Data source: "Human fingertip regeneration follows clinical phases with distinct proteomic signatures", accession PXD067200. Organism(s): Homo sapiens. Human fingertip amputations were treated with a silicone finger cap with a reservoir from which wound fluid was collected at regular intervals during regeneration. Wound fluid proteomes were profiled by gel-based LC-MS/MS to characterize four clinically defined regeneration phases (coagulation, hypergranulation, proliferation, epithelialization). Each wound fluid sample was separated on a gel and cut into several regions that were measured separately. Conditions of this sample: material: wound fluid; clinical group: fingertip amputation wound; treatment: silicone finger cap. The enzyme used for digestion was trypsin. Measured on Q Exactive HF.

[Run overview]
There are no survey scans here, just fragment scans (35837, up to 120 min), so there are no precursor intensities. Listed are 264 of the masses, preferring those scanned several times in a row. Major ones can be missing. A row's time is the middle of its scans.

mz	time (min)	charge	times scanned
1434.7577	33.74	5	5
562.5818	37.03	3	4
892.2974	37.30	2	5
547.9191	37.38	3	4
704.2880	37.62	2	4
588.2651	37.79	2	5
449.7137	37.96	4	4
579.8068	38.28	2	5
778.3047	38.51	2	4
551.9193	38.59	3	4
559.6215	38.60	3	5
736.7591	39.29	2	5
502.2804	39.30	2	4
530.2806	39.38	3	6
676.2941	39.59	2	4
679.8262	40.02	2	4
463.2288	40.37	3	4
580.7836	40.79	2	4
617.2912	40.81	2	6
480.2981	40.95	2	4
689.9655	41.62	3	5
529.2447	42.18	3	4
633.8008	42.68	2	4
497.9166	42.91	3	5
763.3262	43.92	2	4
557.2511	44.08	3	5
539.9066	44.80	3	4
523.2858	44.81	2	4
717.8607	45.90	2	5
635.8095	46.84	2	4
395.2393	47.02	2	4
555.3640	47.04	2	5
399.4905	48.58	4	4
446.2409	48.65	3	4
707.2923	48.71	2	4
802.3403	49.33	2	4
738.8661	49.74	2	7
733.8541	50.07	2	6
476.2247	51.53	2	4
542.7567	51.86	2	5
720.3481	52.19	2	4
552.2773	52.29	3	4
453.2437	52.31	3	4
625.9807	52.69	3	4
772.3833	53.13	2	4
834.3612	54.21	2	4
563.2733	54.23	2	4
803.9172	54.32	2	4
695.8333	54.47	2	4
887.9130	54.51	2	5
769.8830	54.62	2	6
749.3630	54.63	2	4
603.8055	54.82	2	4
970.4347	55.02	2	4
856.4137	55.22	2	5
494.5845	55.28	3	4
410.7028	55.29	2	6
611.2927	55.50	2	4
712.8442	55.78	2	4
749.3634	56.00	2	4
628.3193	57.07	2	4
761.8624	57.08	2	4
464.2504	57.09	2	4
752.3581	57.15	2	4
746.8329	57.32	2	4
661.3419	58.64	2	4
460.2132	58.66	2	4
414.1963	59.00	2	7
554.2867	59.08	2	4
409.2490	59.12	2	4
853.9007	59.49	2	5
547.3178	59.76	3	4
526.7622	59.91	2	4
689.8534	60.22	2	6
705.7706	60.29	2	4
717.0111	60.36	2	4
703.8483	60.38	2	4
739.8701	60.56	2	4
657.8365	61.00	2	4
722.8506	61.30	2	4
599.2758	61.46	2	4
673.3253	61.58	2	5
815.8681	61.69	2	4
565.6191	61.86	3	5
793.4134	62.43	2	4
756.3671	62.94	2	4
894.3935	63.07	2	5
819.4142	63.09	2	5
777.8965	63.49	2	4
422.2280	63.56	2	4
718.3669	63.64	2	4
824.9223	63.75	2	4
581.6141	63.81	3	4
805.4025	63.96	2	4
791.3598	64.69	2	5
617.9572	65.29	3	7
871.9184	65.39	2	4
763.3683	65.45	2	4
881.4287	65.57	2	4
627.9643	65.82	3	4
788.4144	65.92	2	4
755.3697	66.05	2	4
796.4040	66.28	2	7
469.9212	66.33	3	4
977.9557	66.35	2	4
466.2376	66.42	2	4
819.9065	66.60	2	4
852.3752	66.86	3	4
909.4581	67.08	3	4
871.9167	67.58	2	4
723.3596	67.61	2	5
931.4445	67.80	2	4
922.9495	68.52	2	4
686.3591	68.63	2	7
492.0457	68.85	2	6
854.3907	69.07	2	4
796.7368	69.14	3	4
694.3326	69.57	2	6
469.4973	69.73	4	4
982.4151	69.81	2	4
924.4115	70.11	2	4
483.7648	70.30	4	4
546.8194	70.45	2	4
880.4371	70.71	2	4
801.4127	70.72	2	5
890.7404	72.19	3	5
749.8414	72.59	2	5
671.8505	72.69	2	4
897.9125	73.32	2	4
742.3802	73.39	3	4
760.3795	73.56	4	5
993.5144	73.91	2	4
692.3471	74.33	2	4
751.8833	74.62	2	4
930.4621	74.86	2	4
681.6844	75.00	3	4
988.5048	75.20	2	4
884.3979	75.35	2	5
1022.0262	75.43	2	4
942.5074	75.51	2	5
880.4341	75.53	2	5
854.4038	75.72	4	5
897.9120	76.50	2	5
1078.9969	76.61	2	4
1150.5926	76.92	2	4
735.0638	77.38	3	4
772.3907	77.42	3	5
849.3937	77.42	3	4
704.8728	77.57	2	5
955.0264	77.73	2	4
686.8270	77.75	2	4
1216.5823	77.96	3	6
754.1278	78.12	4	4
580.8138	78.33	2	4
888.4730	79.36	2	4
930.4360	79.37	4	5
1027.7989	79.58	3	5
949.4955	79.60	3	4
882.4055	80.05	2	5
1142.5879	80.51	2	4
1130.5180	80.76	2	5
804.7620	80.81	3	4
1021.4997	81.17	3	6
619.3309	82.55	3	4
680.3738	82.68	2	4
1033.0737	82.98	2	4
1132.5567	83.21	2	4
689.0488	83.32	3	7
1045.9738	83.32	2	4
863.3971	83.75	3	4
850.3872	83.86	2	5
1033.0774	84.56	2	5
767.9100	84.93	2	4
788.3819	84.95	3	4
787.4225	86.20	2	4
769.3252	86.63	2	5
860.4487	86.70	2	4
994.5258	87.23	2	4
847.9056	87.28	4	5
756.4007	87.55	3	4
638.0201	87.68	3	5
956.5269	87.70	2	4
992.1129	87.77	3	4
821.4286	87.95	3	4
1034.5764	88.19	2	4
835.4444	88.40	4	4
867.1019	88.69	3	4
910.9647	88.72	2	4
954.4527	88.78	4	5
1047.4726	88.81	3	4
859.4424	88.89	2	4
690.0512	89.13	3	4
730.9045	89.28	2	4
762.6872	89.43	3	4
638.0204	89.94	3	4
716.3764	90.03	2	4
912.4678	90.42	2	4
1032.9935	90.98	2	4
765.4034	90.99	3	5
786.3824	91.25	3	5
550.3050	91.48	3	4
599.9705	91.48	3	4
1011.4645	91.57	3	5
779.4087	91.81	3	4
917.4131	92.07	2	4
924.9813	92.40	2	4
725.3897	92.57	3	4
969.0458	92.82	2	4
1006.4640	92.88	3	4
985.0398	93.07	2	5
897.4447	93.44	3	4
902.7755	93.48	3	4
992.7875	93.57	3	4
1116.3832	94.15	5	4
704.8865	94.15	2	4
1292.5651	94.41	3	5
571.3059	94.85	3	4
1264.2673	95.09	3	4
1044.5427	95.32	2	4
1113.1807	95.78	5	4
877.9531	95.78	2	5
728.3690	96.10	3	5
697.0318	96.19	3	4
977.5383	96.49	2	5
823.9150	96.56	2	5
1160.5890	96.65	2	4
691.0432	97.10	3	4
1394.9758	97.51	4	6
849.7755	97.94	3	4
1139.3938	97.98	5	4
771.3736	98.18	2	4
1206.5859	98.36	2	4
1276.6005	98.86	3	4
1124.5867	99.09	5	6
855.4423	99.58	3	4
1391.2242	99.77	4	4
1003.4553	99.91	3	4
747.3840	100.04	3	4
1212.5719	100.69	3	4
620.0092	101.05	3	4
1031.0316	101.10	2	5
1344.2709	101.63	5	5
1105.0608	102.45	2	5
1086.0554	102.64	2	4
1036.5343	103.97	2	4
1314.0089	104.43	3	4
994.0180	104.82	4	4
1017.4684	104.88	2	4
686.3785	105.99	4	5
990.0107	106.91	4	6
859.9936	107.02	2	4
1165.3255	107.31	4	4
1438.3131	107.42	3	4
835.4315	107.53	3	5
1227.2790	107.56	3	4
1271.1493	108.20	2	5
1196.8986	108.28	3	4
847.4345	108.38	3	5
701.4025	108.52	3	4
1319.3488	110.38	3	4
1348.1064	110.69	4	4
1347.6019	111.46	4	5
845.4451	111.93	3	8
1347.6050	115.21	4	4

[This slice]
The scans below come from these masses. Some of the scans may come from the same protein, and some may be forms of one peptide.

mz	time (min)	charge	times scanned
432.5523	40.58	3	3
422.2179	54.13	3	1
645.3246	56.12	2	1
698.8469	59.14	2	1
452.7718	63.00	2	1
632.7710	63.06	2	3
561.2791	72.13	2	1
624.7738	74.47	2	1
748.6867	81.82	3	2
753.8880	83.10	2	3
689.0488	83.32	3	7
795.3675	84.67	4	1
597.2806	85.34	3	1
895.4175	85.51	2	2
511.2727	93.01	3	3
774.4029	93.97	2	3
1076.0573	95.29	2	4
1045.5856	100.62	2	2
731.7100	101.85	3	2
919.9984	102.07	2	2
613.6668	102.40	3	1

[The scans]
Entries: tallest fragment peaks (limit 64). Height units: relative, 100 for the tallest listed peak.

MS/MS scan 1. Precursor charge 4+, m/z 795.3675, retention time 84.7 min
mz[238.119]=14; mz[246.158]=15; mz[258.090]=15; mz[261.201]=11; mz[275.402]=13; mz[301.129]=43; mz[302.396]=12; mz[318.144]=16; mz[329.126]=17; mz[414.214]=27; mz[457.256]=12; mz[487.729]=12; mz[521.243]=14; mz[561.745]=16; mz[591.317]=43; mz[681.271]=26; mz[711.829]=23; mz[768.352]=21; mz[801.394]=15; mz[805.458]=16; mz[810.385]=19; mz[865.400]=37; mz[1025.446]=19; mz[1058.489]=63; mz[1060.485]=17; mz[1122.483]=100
Putative peptide: YHIQGSVGHDWAALTFC(cam)LPC(cam)ALC(cam)QM(ox)AR (probable)
Explained peaks:
y2 246.158
internal PC(cam) 258.090
b2 301.129
internal PC(cam)A 329.126
b3 414.214
y9^2 561.745
b13^2 711.829
b15-17^2 810.385
y7 865.400
y9-64 1058.489
y9 1122.483

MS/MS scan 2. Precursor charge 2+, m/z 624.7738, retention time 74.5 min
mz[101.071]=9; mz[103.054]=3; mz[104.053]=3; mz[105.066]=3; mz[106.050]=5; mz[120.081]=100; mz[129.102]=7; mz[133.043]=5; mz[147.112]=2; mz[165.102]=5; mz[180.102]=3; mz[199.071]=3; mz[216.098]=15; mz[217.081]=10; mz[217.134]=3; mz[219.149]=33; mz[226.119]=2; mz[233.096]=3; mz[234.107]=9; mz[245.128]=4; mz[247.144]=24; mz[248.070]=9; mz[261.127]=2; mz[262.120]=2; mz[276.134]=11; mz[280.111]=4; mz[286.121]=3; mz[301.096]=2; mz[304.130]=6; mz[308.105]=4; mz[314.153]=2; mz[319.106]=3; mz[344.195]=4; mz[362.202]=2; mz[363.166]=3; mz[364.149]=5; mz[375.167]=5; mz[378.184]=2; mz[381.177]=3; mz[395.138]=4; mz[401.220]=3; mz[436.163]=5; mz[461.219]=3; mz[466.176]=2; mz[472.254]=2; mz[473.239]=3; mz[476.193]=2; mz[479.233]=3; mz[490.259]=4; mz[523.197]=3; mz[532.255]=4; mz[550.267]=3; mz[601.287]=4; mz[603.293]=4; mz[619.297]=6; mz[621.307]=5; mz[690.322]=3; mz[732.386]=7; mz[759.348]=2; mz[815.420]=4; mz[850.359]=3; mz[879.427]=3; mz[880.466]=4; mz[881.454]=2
Putative peptide: FVMTAASC(cam)FQS (confident)
Explained peaks:
Imm-Q 101.071
Imm-M 104.053
y1 106.050
Imm-F 120.081
Imm-C(cam) 133.043
y2-18 216.098
y2-17 217.081
a2 219.149
internal MT 233.096
y2 234.107
b2 247.144
internal SC(cam) 248.070
internal FQ 276.134
internal C(cam)F-28 280.111
internal MTA-18 286.121
internal ASC(cam)-18 301.096
internal MTA 304.130
internal C(cam)F 308.105
internal ASC(cam) 319.106
y3-18 363.166
y3-17 364.149
internal MTAA 375.167
b3 378.184
y3 381.177
internal SC(cam)F 395.138
internal C(cam)FQ 436.163
b4-18 461.219
internal ASC(cam)F 466.176
b4 479.233
y4-18 523.197
b5-18 532.255
b5 550.267
b6-18 603.293
b6 621.307
b7-18 690.322
b8-18 850.359

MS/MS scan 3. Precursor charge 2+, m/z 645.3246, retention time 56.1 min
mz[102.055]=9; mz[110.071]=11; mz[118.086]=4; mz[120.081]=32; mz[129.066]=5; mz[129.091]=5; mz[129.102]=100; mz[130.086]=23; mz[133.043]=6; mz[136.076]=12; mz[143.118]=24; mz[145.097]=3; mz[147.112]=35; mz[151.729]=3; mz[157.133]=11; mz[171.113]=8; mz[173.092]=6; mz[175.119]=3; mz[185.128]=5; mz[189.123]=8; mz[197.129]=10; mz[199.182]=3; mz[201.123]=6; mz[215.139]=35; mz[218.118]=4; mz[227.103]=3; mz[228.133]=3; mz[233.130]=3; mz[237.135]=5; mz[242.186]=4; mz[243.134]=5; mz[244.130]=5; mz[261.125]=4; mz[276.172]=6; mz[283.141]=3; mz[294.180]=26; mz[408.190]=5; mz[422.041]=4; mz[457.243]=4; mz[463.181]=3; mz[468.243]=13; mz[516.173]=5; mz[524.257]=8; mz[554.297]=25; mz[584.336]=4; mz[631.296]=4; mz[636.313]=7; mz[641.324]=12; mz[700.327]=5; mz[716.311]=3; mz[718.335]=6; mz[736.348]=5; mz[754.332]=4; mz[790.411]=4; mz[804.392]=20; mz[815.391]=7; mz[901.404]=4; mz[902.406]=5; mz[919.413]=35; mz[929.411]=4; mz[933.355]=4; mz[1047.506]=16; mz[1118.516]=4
Putative peptide: EIKDYSPYFK (confident)
Explained peaks:
a1 102.055
Imm-F 120.081
y1-18 129.102
y1-17 130.086
Imm-Y 136.076
y1 147.112
a2 215.139
internal IK 242.186
b2 243.134
internal KD 244.130
y2-18 276.172
y2 294.180
internal PYF 408.190
y3 457.243
internal DYSP 463.181
b4-18 468.243
y8^2 524.257
y4 554.297
b5-18 631.296
parent-18^2 636.313
y5 641.324
b6-18 718.335
b6 736.348
y6 804.392
b7-18 815.391
y7-18 901.404
y7-17 902.406
y7 919.413
y8 1047.506

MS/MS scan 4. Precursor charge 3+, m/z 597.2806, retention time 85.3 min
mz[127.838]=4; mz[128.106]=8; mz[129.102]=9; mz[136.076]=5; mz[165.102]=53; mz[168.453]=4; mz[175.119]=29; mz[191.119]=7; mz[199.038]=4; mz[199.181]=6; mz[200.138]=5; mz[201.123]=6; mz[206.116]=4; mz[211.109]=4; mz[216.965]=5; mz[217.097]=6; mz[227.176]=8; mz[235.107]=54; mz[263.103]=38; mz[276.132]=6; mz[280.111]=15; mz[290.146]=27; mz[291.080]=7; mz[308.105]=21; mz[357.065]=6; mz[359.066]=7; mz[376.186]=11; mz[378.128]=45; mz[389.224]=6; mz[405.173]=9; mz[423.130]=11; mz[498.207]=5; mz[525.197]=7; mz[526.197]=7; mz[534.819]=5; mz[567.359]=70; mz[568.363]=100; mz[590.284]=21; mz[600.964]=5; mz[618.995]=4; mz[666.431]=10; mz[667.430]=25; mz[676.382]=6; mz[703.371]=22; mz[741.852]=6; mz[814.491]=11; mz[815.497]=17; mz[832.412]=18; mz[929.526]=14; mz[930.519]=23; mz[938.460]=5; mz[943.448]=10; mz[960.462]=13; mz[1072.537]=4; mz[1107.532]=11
Putative peptide: FC(cam)FDLFQEIGKDDR (confident)
Explained peaks:
y1 175.119
a2 280.111
y2 290.146
b2 308.105
internal FDL 376.186
y3 405.173
internal C(cam)FD 423.130
y5 590.284
y6 703.371
y12^2 741.852
y7 832.412
y8-17 943.448
y8 960.462
y9 1107.532
Another precursor seems to contribute: DFDFVPPVVR [z=2] - b2 263.103, b3 378.128, b4 525.197, y5 567.359, y6 666.431

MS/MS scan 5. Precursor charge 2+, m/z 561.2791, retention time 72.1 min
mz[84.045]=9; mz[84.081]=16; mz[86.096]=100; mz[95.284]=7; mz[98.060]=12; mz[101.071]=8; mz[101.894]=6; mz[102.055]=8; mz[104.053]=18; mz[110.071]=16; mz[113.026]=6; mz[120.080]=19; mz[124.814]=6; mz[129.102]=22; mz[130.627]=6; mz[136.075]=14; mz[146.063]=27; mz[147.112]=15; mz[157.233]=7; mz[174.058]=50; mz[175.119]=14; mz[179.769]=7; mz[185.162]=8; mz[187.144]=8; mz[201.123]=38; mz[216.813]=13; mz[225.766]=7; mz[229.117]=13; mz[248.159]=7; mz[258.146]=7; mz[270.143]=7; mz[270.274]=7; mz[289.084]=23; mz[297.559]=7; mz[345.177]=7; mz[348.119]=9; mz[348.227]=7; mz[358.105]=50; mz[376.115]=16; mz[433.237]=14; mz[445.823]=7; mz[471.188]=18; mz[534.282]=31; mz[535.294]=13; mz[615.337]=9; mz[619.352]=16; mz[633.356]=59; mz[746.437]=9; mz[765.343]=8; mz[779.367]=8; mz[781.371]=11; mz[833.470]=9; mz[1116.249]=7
Putative peptide: (ac)-MDSLVTANTK (confident)
Explained peaks:
Imm-K-17 84.081
Imm-L/I 86.096
Imm-M 104.053
y1-18 129.102
a1 146.063
y1 147.112
b1 174.058
internal SL 201.123
y2 248.159
b2 289.084
y3-17 345.177
a3 348.119
b3-18 358.105
b3 376.115
y4 433.237
b4-18 471.188
y5 534.282
y6-18 615.337
y6 633.356
y7 746.437
y8 833.470

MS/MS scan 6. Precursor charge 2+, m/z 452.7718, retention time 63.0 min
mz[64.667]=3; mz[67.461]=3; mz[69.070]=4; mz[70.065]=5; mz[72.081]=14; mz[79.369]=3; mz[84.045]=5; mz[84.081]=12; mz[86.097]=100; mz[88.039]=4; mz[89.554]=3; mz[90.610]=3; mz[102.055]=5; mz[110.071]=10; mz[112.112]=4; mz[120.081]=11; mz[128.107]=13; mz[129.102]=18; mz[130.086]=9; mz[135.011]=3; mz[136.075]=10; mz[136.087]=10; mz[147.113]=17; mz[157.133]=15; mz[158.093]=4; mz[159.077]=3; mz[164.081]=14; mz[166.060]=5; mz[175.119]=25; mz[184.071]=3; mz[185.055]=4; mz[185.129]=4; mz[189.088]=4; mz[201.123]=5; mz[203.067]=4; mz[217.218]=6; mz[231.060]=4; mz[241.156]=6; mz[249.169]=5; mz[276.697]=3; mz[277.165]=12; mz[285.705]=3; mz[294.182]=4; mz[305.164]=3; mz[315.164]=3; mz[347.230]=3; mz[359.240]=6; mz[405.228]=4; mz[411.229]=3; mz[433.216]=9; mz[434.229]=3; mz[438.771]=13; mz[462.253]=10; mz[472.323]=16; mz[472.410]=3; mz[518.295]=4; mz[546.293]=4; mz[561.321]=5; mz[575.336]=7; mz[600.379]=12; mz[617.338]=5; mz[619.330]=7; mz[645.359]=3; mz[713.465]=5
Putative peptide: (ac)-SRFLALR (likely)
Explained peaks:
Imm-L/I 86.097
a1 102.055
Imm-F 120.081
y1-17 158.093
y1 175.119
y3 359.240
a3 405.228
b3 433.216
y4 472.323
b4 546.293
b5 617.338

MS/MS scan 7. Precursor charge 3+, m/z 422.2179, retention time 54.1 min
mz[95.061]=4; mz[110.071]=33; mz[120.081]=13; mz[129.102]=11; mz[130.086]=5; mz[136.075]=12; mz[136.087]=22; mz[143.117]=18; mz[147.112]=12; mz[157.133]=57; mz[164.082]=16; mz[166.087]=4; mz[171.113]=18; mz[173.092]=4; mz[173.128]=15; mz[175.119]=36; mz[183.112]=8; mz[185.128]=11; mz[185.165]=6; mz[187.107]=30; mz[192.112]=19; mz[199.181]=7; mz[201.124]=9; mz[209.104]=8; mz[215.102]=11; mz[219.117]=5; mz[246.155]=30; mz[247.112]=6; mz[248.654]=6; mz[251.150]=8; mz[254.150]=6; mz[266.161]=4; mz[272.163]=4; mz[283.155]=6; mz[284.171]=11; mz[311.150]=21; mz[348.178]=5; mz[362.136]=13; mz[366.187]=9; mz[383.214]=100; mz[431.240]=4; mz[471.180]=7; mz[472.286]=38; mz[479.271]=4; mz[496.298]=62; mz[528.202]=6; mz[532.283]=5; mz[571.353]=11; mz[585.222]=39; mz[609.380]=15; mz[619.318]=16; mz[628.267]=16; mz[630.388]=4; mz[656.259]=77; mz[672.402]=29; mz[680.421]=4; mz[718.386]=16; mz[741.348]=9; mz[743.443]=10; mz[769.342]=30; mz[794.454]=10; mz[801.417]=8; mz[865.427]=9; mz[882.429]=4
Putative peptide: (+26)-HFC(cam)GGALIHAR (probable)
Explained peaks:
Imm-H 110.071
Imm-F 120.081
a1 136.087
internal AL-28 157.133
b1 164.082
y1 175.119
internal AL 185.128
y3^2 192.112
internal HA 209.104
y2 246.155
y4^2 248.654
internal IH 251.150
a2 283.155
b2 311.150
y3-17 366.187
y3 383.214
b3 471.180
y4-17 479.271
y4 496.298
b4 528.202
b5 585.222
y5 609.380
a6 628.267
b6 656.259
y6 680.421
a7 741.348
b7 769.342
y8 794.454
b8 882.429

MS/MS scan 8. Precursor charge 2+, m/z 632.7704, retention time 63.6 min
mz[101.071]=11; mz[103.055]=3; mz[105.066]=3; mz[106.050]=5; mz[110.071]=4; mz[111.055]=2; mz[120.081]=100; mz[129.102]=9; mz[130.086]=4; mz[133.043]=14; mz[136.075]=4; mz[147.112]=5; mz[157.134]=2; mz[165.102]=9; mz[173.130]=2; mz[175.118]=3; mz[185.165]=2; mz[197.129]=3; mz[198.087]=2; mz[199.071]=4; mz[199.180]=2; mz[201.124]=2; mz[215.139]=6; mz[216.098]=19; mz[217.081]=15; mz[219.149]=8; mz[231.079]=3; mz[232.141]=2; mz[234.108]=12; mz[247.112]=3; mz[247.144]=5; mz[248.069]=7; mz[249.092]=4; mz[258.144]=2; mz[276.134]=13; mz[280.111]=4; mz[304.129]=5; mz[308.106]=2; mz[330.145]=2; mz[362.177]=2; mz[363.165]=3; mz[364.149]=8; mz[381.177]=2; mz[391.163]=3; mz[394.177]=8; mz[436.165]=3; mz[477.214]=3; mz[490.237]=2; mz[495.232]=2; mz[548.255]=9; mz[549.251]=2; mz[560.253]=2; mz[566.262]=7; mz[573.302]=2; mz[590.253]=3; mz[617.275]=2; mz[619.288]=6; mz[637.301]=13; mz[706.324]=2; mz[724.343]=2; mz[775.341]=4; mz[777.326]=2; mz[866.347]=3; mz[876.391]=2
Against scan 2, this peptide measures about 15.99 Da heavier. Recurring here: that scan's b2, y1, y2 and y3. Shifted by that mass: scan 2's b3 to 394.177, b4 to 495.232, b5 to 566.262, b6 to 637.301.
Putative peptide: FVM(ox)TAASC(cam)FQS (confident)
Explained peaks:
Imm-Q 101.071
y1 106.050
Imm-F 120.081
Imm-C(cam) 133.043
y2-18 216.098
y2-17 217.081
a2 219.149
internal M(ox)T-18 231.079
y2 234.108
internal VM(ox) 247.112
b2 247.144
internal SC(cam) 248.069
internal M(ox)T 249.092
internal FQ 276.134
internal C(cam)F-28 280.111
internal C(cam)F 308.106
y3-18 363.165
y3-17 364.149
y3 381.177
internal M(ox)TAA 391.163
b3 394.177
internal C(cam)FQ 436.165
b4-18 477.214
b4 495.232
b5-18 548.255
b5 566.262
b6-64 573.302
b6-18 619.288
b6 637.301
b7-18 706.324
b8-18 866.347

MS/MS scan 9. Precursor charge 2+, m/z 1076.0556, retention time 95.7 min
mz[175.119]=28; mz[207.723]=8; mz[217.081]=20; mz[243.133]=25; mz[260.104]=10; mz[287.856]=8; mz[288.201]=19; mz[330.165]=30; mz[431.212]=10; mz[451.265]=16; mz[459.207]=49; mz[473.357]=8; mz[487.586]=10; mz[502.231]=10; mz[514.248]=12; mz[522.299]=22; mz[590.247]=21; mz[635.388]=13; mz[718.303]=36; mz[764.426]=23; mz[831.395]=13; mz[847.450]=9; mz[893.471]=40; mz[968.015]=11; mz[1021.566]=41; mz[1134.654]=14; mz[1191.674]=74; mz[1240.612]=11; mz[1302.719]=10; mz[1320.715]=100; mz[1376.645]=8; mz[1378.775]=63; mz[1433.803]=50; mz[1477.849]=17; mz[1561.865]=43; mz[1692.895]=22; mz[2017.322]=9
Putative peptide: TDLEMQIEGLKEELAYLR (confident)
Explained peaks:
y1 175.119
b2 217.081
internal LE 243.133
internal MQ 260.104
y2 288.201
b3 330.165
a4 431.212
y3 451.265
b4 459.207
internal LEMQ 502.231
y4 522.299
b5 590.247
y5 635.388
b6 718.303
y6 764.426
b7 831.395
y7 893.471
y16^2 968.015
y8 1021.566
y9 1134.654
y10 1191.674
b11-18 1240.612
y11-18 1302.719
y11 1320.715
y12 1433.803
y13 1561.865
y14 1692.895

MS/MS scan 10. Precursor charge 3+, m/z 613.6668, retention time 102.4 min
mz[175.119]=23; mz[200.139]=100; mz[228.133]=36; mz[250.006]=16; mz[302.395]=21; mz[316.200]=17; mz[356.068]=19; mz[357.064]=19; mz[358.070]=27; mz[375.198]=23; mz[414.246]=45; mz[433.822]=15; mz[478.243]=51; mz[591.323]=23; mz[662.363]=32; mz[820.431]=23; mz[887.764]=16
Putative peptide: NIFFSPLSLSAALGM(ox)VR (probable)
Explained peaks:
y1 175.119
a2 200.139
b2 228.133
b3 375.198
y4-64 414.246
y4 478.243
y5 591.323
y6 662.363
y8 820.431

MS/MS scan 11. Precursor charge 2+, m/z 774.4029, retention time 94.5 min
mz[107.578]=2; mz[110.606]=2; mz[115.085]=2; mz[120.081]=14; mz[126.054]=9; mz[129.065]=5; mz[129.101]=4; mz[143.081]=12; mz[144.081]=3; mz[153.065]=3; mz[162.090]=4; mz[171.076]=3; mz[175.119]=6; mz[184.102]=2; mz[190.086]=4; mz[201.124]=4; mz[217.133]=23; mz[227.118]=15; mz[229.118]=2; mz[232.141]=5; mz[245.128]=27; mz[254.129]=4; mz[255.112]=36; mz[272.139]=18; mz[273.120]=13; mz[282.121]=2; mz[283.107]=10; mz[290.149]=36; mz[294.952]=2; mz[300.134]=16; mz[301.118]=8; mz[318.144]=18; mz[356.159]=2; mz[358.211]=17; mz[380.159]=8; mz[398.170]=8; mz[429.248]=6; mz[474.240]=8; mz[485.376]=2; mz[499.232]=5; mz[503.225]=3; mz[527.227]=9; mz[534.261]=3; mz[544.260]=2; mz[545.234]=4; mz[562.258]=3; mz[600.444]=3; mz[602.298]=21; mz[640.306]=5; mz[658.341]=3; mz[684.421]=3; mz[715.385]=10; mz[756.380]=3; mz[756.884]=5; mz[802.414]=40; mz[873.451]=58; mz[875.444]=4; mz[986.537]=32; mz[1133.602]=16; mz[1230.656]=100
Putative peptide: (ac)-QFPFLASIQNQGR (possible)
Explained peaks:
Imm-F 120.081
a1 143.081
b1 171.076
y1 175.119
internal SI 201.124
internal FP-28 217.133
y2 232.141
internal FP 245.128
a2 290.149
b2-18 300.134
b2-17 301.118
b2 318.144
internal PFL 358.211
b3-17 398.170
internal PFLA 429.248
y4 474.240
b4-17 545.234
b4 562.258
y5 602.298
y6 715.385
y7 802.414
y8 873.451
y9 986.537
y10 1133.602
y11 1230.656

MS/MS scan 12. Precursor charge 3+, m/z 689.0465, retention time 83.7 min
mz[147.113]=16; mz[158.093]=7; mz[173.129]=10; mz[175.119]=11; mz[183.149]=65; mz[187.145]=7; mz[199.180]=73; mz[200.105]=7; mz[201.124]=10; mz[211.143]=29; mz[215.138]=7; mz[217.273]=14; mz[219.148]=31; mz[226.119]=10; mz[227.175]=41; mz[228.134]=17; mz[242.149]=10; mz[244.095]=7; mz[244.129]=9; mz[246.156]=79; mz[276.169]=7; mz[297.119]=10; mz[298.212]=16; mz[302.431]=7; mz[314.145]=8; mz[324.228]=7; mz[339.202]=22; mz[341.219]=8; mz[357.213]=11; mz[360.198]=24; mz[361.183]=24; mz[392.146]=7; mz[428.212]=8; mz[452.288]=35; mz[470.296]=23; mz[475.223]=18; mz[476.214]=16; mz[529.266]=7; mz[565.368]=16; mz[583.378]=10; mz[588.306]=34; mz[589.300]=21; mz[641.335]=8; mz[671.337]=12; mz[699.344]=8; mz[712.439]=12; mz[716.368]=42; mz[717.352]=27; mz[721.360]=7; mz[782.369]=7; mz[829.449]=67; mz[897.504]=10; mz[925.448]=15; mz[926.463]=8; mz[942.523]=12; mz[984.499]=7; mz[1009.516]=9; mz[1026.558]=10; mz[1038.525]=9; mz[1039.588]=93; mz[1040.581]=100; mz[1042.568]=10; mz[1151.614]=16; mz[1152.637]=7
Putative peptide: IIAATIENAQ(deam)PILQIDNAR (likely); alternatively IIAATIEN(deam)AQPILQIDNAR (unlikely)
Explained peaks (best match):
y1-17 158.093
y1 175.119
internal PI-28 183.149
internal TI-28 187.145
a2 199.180
internal PI 211.143
internal TI 215.138
internal AAT-18 226.119
b2 227.175
internal LQ 242.149
internal EN 244.095
internal AAT 244.129
y2 246.156
b3 298.212
internal PIL 324.228
internal IAAT 357.213
y3 360.198
internal IENA 428.212
b5-18 452.288
b5 470.296
y4 475.223
b6-18 565.368
b6 583.378
y5 588.306
y6-17 699.344
y6 716.368
y7 829.449
b9 897.504
y8 942.523
b10-17 1009.516
b10 1026.558
y9 1039.588
y10-17 1151.614

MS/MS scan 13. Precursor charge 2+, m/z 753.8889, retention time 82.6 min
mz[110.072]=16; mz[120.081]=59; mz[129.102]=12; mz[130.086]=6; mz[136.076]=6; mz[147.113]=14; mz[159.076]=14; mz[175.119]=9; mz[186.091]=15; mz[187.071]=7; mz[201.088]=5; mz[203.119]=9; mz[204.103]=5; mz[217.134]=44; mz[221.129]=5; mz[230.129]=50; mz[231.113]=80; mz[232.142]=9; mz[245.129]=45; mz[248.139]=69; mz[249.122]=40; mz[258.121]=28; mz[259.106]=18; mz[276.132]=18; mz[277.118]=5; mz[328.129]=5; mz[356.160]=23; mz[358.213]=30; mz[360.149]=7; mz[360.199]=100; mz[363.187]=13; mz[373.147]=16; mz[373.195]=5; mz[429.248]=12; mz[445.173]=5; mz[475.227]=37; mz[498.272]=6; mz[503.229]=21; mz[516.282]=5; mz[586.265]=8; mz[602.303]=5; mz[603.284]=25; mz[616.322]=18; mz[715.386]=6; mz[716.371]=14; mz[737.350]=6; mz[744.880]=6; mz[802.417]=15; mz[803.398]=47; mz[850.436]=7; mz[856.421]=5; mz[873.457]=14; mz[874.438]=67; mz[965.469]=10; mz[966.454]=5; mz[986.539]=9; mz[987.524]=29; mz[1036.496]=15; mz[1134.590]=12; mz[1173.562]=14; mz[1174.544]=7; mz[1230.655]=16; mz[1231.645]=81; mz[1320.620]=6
Putative peptide: QFPFLASIQN(deam)QGR (confident)
Explained peaks:
Imm-F 120.081
internal AS 159.076
y1 175.119
internal FP-28 217.134
y2 232.142
internal FP 245.129
a2 248.139
b2-18 258.121
b2-17 259.106
b2 276.132
b3-17 356.160
internal PFL 358.213
y3 360.199
internal PFLA 429.248
y4 475.227
b4-17 503.229
internal PFLAS 516.282
y5-17 586.265
y5 603.284
y11^2 616.322
y6 716.371
parent-18^2 744.880
y7 803.398
y8-18 856.421
y8 874.438
y9 987.524
y10 1134.590
y11 1231.645

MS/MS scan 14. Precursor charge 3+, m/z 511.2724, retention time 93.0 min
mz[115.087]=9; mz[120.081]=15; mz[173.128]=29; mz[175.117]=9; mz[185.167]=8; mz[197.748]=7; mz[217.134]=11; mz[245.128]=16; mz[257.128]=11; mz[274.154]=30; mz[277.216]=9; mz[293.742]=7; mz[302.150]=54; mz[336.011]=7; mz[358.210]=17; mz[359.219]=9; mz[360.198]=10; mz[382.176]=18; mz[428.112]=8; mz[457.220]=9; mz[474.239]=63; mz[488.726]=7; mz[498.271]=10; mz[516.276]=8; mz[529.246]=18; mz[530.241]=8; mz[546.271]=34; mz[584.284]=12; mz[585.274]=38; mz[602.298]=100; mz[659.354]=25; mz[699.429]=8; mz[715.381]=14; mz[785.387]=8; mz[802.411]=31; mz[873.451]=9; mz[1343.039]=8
Putative peptide: (+26)-QFPFLASIQNQGR (probable)
Explained peaks:
Imm-F 120.081
y1 175.117
internal FP-28 217.134
internal FP 245.128
a2 274.154
b2 302.150
internal PFL 358.210
y3 360.198
b3-17 382.176
y4-17 457.220
y4 474.239
b4-17 529.246
b4 546.271
y5-17 585.274
y5 602.298
b5 659.354
y6 715.381
y7-17 785.387
y7 802.411
y8 873.451

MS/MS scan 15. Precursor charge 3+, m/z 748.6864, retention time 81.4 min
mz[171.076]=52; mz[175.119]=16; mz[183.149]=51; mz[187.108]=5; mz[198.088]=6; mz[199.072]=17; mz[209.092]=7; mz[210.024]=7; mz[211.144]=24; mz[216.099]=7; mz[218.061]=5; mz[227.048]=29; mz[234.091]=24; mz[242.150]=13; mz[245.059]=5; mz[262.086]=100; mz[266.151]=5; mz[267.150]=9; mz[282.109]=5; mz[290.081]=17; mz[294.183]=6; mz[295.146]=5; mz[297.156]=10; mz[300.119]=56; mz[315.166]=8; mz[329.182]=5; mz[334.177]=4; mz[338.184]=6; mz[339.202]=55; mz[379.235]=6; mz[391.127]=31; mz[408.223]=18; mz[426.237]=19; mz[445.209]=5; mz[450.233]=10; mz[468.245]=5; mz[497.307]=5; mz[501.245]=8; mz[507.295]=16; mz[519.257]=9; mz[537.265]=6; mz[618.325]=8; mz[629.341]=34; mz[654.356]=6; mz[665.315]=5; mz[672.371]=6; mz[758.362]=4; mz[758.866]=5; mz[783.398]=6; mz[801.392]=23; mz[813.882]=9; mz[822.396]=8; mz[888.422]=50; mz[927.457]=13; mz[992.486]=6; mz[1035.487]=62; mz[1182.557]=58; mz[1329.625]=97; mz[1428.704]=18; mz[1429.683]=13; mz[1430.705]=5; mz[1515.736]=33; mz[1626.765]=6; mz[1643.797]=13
Putative peptide: TC(cam)EPIQSVFFFSGDKYYR (confident)
Explained peaks:
y1 175.119
internal PI-28 183.149
internal SV 187.108
internal QS-18 198.088
internal PI 211.144
internal QS 216.099
a2 234.091
internal IQ 242.150
b2 262.086
internal FF-28 267.150
internal C(cam)E 290.081
internal FF 295.146
internal QSV-18 297.156
internal QSV 315.166
internal IQS 329.182
internal SVF 334.177
y2 338.184
internal PIQ 339.202
b3 391.127
internal PIQS 426.237
internal EPIQ 468.245
y3 501.245
y4 629.341
y10^2 665.315
internal PIQSVF 672.371
y12^2 758.362
y12^2 13C 758.866
y6 801.392
y13-17^2 813.882
y13^2 822.396
y7 888.422
y15^2 927.457
y8 1035.487
y9 1182.557
y10 1329.625
y11 1428.704
y12 1515.736
y13-17 1626.765
y13 1643.797

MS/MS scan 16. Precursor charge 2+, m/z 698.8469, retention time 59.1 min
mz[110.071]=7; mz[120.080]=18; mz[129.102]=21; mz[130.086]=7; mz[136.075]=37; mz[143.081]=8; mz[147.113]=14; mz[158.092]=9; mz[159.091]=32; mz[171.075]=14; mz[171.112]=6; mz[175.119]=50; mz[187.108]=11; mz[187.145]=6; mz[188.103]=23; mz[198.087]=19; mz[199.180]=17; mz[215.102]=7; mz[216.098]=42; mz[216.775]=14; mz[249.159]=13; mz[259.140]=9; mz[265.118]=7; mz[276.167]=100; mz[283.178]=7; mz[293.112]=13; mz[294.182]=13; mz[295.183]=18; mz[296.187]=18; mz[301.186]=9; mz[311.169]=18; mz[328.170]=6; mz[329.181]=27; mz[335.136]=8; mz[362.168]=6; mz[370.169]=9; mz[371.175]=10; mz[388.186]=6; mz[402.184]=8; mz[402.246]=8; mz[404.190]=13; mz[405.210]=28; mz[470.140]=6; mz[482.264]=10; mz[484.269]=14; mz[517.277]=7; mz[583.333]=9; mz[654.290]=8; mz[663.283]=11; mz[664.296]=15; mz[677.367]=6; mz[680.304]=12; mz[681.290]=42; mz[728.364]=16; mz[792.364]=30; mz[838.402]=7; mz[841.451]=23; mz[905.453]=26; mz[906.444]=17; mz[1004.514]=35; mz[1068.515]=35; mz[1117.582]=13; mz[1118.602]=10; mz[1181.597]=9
Putative peptide: NTLYLQM(ox)N(deam)NLR (probable)
Explained peaks:
Imm-Y 136.075
y1-17 158.092
y1 175.119
a2 188.103
b2-18 198.087
b2 216.098
a3 301.186
b3-18 311.169
b3 329.181
y3 402.246
internal YLQ 405.210
y4 517.277
y6-64 728.364
y6 792.364
y7-64 841.451
y7 905.453
y8-64 1004.514
y8 1068.515
y9 1181.597

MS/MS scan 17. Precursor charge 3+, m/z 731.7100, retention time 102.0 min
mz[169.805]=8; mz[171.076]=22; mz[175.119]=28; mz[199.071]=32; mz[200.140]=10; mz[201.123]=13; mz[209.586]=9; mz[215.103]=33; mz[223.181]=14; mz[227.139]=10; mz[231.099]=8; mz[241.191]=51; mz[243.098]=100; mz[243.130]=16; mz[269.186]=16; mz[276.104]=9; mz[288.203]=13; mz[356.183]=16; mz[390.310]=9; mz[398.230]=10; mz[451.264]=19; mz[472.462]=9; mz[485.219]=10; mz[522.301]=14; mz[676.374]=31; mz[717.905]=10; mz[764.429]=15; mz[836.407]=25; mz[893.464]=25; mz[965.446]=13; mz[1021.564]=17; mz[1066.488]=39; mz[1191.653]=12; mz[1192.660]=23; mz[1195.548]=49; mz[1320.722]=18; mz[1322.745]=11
Against scan 9, the neutral mass is about 42.01 Da heavier. Recurring here: that scan's y2, y3, y4, y6, y7, y8, y10 and y11.
Putative peptide: (+26)-TDLEM(ox)QIEGLKEELAYLR (probable)
Explained peaks:
y1 175.119
a2 215.103
b2 243.098
y2 288.203
b3 356.183
y3 451.264
b4 485.219
y4 522.301
y6 764.429
b14^2 836.407
y7 893.464
y8 1021.564
y10 1191.653
y11 1320.722

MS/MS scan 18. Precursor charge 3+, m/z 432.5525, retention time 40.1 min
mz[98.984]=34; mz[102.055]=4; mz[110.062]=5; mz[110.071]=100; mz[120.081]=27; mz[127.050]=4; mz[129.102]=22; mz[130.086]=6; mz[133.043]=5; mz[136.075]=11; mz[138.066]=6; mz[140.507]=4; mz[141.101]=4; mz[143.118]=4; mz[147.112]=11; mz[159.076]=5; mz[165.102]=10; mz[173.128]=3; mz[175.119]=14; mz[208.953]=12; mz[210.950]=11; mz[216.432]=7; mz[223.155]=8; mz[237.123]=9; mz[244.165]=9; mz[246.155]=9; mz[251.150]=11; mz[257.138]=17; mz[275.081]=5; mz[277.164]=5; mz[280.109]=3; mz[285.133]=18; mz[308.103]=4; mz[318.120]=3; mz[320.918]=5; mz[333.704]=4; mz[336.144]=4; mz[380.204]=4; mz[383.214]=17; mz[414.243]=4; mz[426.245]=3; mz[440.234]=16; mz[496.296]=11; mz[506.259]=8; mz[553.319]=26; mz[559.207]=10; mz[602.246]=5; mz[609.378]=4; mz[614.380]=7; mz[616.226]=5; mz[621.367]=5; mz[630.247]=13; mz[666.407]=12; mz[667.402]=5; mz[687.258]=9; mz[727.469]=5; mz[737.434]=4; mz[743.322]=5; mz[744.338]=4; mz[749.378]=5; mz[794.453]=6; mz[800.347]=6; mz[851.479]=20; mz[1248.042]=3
Relative to scan 7, this peptide measures about 31.00 Da heavier. The peaks in common include that scan's y1 and y2. Moved by the same mass: that scan's b4 to 559.207 (b5 here).
Putative peptide: HFC(cam)GGALIH(cam)AR (likely)
Explained peaks:
Imm-H 110.071
Imm-F 120.081
Imm-C(cam) 133.043
y1 175.119
y2 246.155
a2 257.138
internal C(cam)GG 275.081
y4^2 277.164
b5^2 280.109
b2 285.133
internal FC(cam) 308.103
y5^2 333.704
y8^2 426.245
y3 440.234
y9^2 506.259
y4 553.319
b5 559.207
a6 602.246
b6 630.247
y5 666.407
y6 737.434
b7 743.322
y7 794.453
y8 851.479

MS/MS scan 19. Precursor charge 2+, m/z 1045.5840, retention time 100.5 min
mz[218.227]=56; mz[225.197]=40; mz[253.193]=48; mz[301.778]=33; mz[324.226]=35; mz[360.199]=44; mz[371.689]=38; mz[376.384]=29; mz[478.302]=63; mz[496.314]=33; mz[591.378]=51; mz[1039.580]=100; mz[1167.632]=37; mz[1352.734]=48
Putative peptide: (+26)-IIAATIENAQPILQIDNAR (unlikely)
Explained peaks:
a2 225.197
b2 253.193
b3 324.226
y3 360.199
b5-18 478.302
b5 496.314
b6-18 591.378
y9 1039.580
y10 1167.632
y12 1352.734

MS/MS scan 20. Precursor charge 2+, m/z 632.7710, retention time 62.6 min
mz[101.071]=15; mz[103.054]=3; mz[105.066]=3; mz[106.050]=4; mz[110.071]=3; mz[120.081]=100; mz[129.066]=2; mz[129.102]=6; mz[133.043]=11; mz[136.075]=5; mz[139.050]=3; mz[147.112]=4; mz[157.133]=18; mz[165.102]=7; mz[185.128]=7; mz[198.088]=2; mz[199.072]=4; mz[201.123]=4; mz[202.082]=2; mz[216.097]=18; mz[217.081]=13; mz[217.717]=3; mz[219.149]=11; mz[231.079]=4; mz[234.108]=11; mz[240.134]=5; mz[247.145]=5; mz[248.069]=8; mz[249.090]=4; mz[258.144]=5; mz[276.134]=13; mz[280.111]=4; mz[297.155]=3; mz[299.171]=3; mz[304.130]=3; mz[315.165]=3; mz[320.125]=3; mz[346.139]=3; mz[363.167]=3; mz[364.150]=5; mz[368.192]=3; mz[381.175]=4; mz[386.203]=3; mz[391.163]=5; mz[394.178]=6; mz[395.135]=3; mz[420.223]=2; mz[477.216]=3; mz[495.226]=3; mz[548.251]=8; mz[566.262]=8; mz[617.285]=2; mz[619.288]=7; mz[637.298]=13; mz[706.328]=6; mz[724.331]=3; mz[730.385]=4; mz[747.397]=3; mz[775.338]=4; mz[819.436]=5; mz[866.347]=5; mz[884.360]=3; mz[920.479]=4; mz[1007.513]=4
The same precursor as scan 8. The peaks in common include scan 8's b2, b3, b4, b5, b6, y1, y2 and y3.
Putative peptide: FVM(ox)TAASC(cam)FQS (confident)
Explained peaks:
Imm-Q 101.071
y1 106.050
Imm-F 120.081
Imm-C(cam) 133.043
y2-18 216.097
y2-17 217.081
a2 219.149
internal M(ox)T-18 231.079
y2 234.108
b2 247.145
internal SC(cam) 248.069
internal M(ox)T 249.090
internal FQ 276.134
internal M(ox)TA 320.125
y3-18 363.167
y3-17 364.150
y3 381.175
internal M(ox)TAA 391.163
b3 394.178
internal SC(cam)F 395.135
b4-18 477.216
b4 495.226
b5-18 548.251
b5 566.262
b6-18 619.288
b6 637.298
b7 724.331
b8-18 866.347
b8 884.360

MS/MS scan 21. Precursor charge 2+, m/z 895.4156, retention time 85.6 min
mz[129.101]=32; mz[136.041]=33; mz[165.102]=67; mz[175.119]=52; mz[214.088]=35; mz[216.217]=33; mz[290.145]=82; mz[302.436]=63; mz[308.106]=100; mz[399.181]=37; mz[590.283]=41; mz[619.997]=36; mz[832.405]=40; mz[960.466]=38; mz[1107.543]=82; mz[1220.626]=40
Same neutral mass as scan 4, in a different charge state and at about the same time. Recurring here: that scan's b2, y1, y2, y5, y7, y8 and y9.
Putative peptide: FC(cam)FDLFQEIGKDDR (confident)
Explained peaks:
y1 175.119
y2 290.145
b2 308.106
y5 590.283
y7 832.405
y8 960.466
y9 1107.543
y10 1220.626

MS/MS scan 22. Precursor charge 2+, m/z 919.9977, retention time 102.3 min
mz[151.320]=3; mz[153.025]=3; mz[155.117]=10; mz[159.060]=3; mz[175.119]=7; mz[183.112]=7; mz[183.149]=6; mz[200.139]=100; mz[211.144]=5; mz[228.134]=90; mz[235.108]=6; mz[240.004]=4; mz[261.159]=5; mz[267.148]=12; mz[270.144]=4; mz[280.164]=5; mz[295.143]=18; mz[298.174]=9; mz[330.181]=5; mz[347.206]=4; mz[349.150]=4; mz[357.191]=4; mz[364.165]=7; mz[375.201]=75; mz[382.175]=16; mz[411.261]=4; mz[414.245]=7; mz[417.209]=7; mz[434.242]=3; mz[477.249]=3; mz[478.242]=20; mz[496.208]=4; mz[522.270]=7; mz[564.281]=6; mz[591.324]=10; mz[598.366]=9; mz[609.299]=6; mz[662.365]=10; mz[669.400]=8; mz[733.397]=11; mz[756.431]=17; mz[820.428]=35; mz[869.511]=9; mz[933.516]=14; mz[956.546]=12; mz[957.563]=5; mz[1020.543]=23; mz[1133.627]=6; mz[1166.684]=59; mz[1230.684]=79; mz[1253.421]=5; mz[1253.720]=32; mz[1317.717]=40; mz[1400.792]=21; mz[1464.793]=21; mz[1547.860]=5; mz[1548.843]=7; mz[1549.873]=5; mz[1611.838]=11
The same neutral mass as scan 10, in a different charge state and at about the same time. Recurring here: scan 10's b2, b3, y1, y4, y5, y6 and y8.
Putative peptide: NIFFSPLSLSAALGM(ox)VR (confident)
Explained peaks:
y1 175.119
internal PL-28 183.149
a2 200.139
internal PL 211.144
b2 228.134
internal FS 235.108
internal IF 261.159
internal FF-28 267.148
internal SPL-18 280.164
internal FF 295.143
internal SPL 298.174
a3 347.206
b3-18 357.191
internal FFS-18 364.165
b3 375.201
internal FFS 382.175
internal PLSL 411.261
y4-64 414.245
y4 478.242
b4 522.270
y5 591.324
y6-64 598.366
b5 609.299
y6 662.365
y7-64 669.400
y7 733.397
y8-64 756.431
y8 820.428
y9-64 869.511
y9 933.516
y10-64 956.546
y10 1020.543
y11 1133.627
y12-64 1166.684
y12 1230.684
y13-64 1253.720
y13 1317.717
y14-64 1400.792
y14 1464.793
y15-64 1547.860
y15 1611.838

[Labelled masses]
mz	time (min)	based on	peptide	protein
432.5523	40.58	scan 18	HFC(cam)GGALIH(cam)AR (uncertain)	AZU1, if the peptide is right
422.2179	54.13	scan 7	(+26)-HFC(cam)GGALIHAR	AZU1
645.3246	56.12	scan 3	EIKDYSPYFK	KRT16 (or a close relative)
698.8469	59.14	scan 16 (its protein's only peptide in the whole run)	NTLYLQM(ox)N(deam)NLR	IGHV3-38 (rests on one peptide)
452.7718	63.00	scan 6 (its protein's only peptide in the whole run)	(ac)-SRFLALR (uncertain)	MYCLP1 (or a close relative), if the peptide is right (rests on one peptide)
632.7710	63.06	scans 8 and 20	FVM(ox)TAASC(cam)FQS	AZU1
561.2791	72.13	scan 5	(ac)-MDSLVTANTK	SERPINB12
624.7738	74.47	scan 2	FVMTAASC(cam)FQS	AZU1
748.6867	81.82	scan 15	TC(cam)EPIQSVFFFSGDKYYR	VTN
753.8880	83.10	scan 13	QFPFLASIQN(deam)QGR	AZU1
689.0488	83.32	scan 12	IIAATIENAQ(deam)PILQIDNAR (site uncertain)	KRT16 (or a close relative)
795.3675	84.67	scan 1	YHIQGSVGHDWAALTFC(cam)LPC(cam)ALC(cam)QM(ox)AR	CNFN
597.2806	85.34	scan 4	FC(cam)FDLFQEIGKDDR	SERPINB12
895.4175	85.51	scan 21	FC(cam)FDLFQEIGKDDR	SERPINB12
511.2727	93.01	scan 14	(+26)-QFPFLASIQNQGR	AZU1
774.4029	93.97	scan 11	(ac)-QFPFLASIQNQGR (only a guess)	AZU1, if the peptide is right
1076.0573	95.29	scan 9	TDLEMQIEGLKEELAYLR	KRT16 (or a close relative)
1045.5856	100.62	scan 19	(+26)-IIAATIENAQPILQIDNAR (only a guess)	KRT16 (or a close relative), if the peptide is right
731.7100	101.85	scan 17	(+26)-TDLEM(ox)QIEGLKEELAYLR	KRT16 (or a close relative)
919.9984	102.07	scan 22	NIFFSPLSLSAALGM(ox)VR	SERPINB12
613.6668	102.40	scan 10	NIFFSPLSLSAALGM(ox)VR	SERPINB12

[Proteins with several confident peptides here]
- Scans 2, 7, 8, 13, 14 and 20: 3 peptides of Azurocidin (AZU1, P20160). These scans cover residues 37-71 of its 251 residues. Scans 11 and 18 may belong here too.
- Scans 3, 9, 12 and 17: 3 peptides of Keratin, type I cytoskeletal 16 (KRT16, P08779). These scans cover residues 160-169, 178-196 and 235-252 of its 473 residues. 1 of the peptides could also come from a close relative. Scan 19 may belong here too.
- Scans 4, 5, 10, 21 and 22: 3 peptides of Serpin B12 (SERPINB12, Q96P63). These scans cover residues 1-24 and 27-43 of its 405 residues.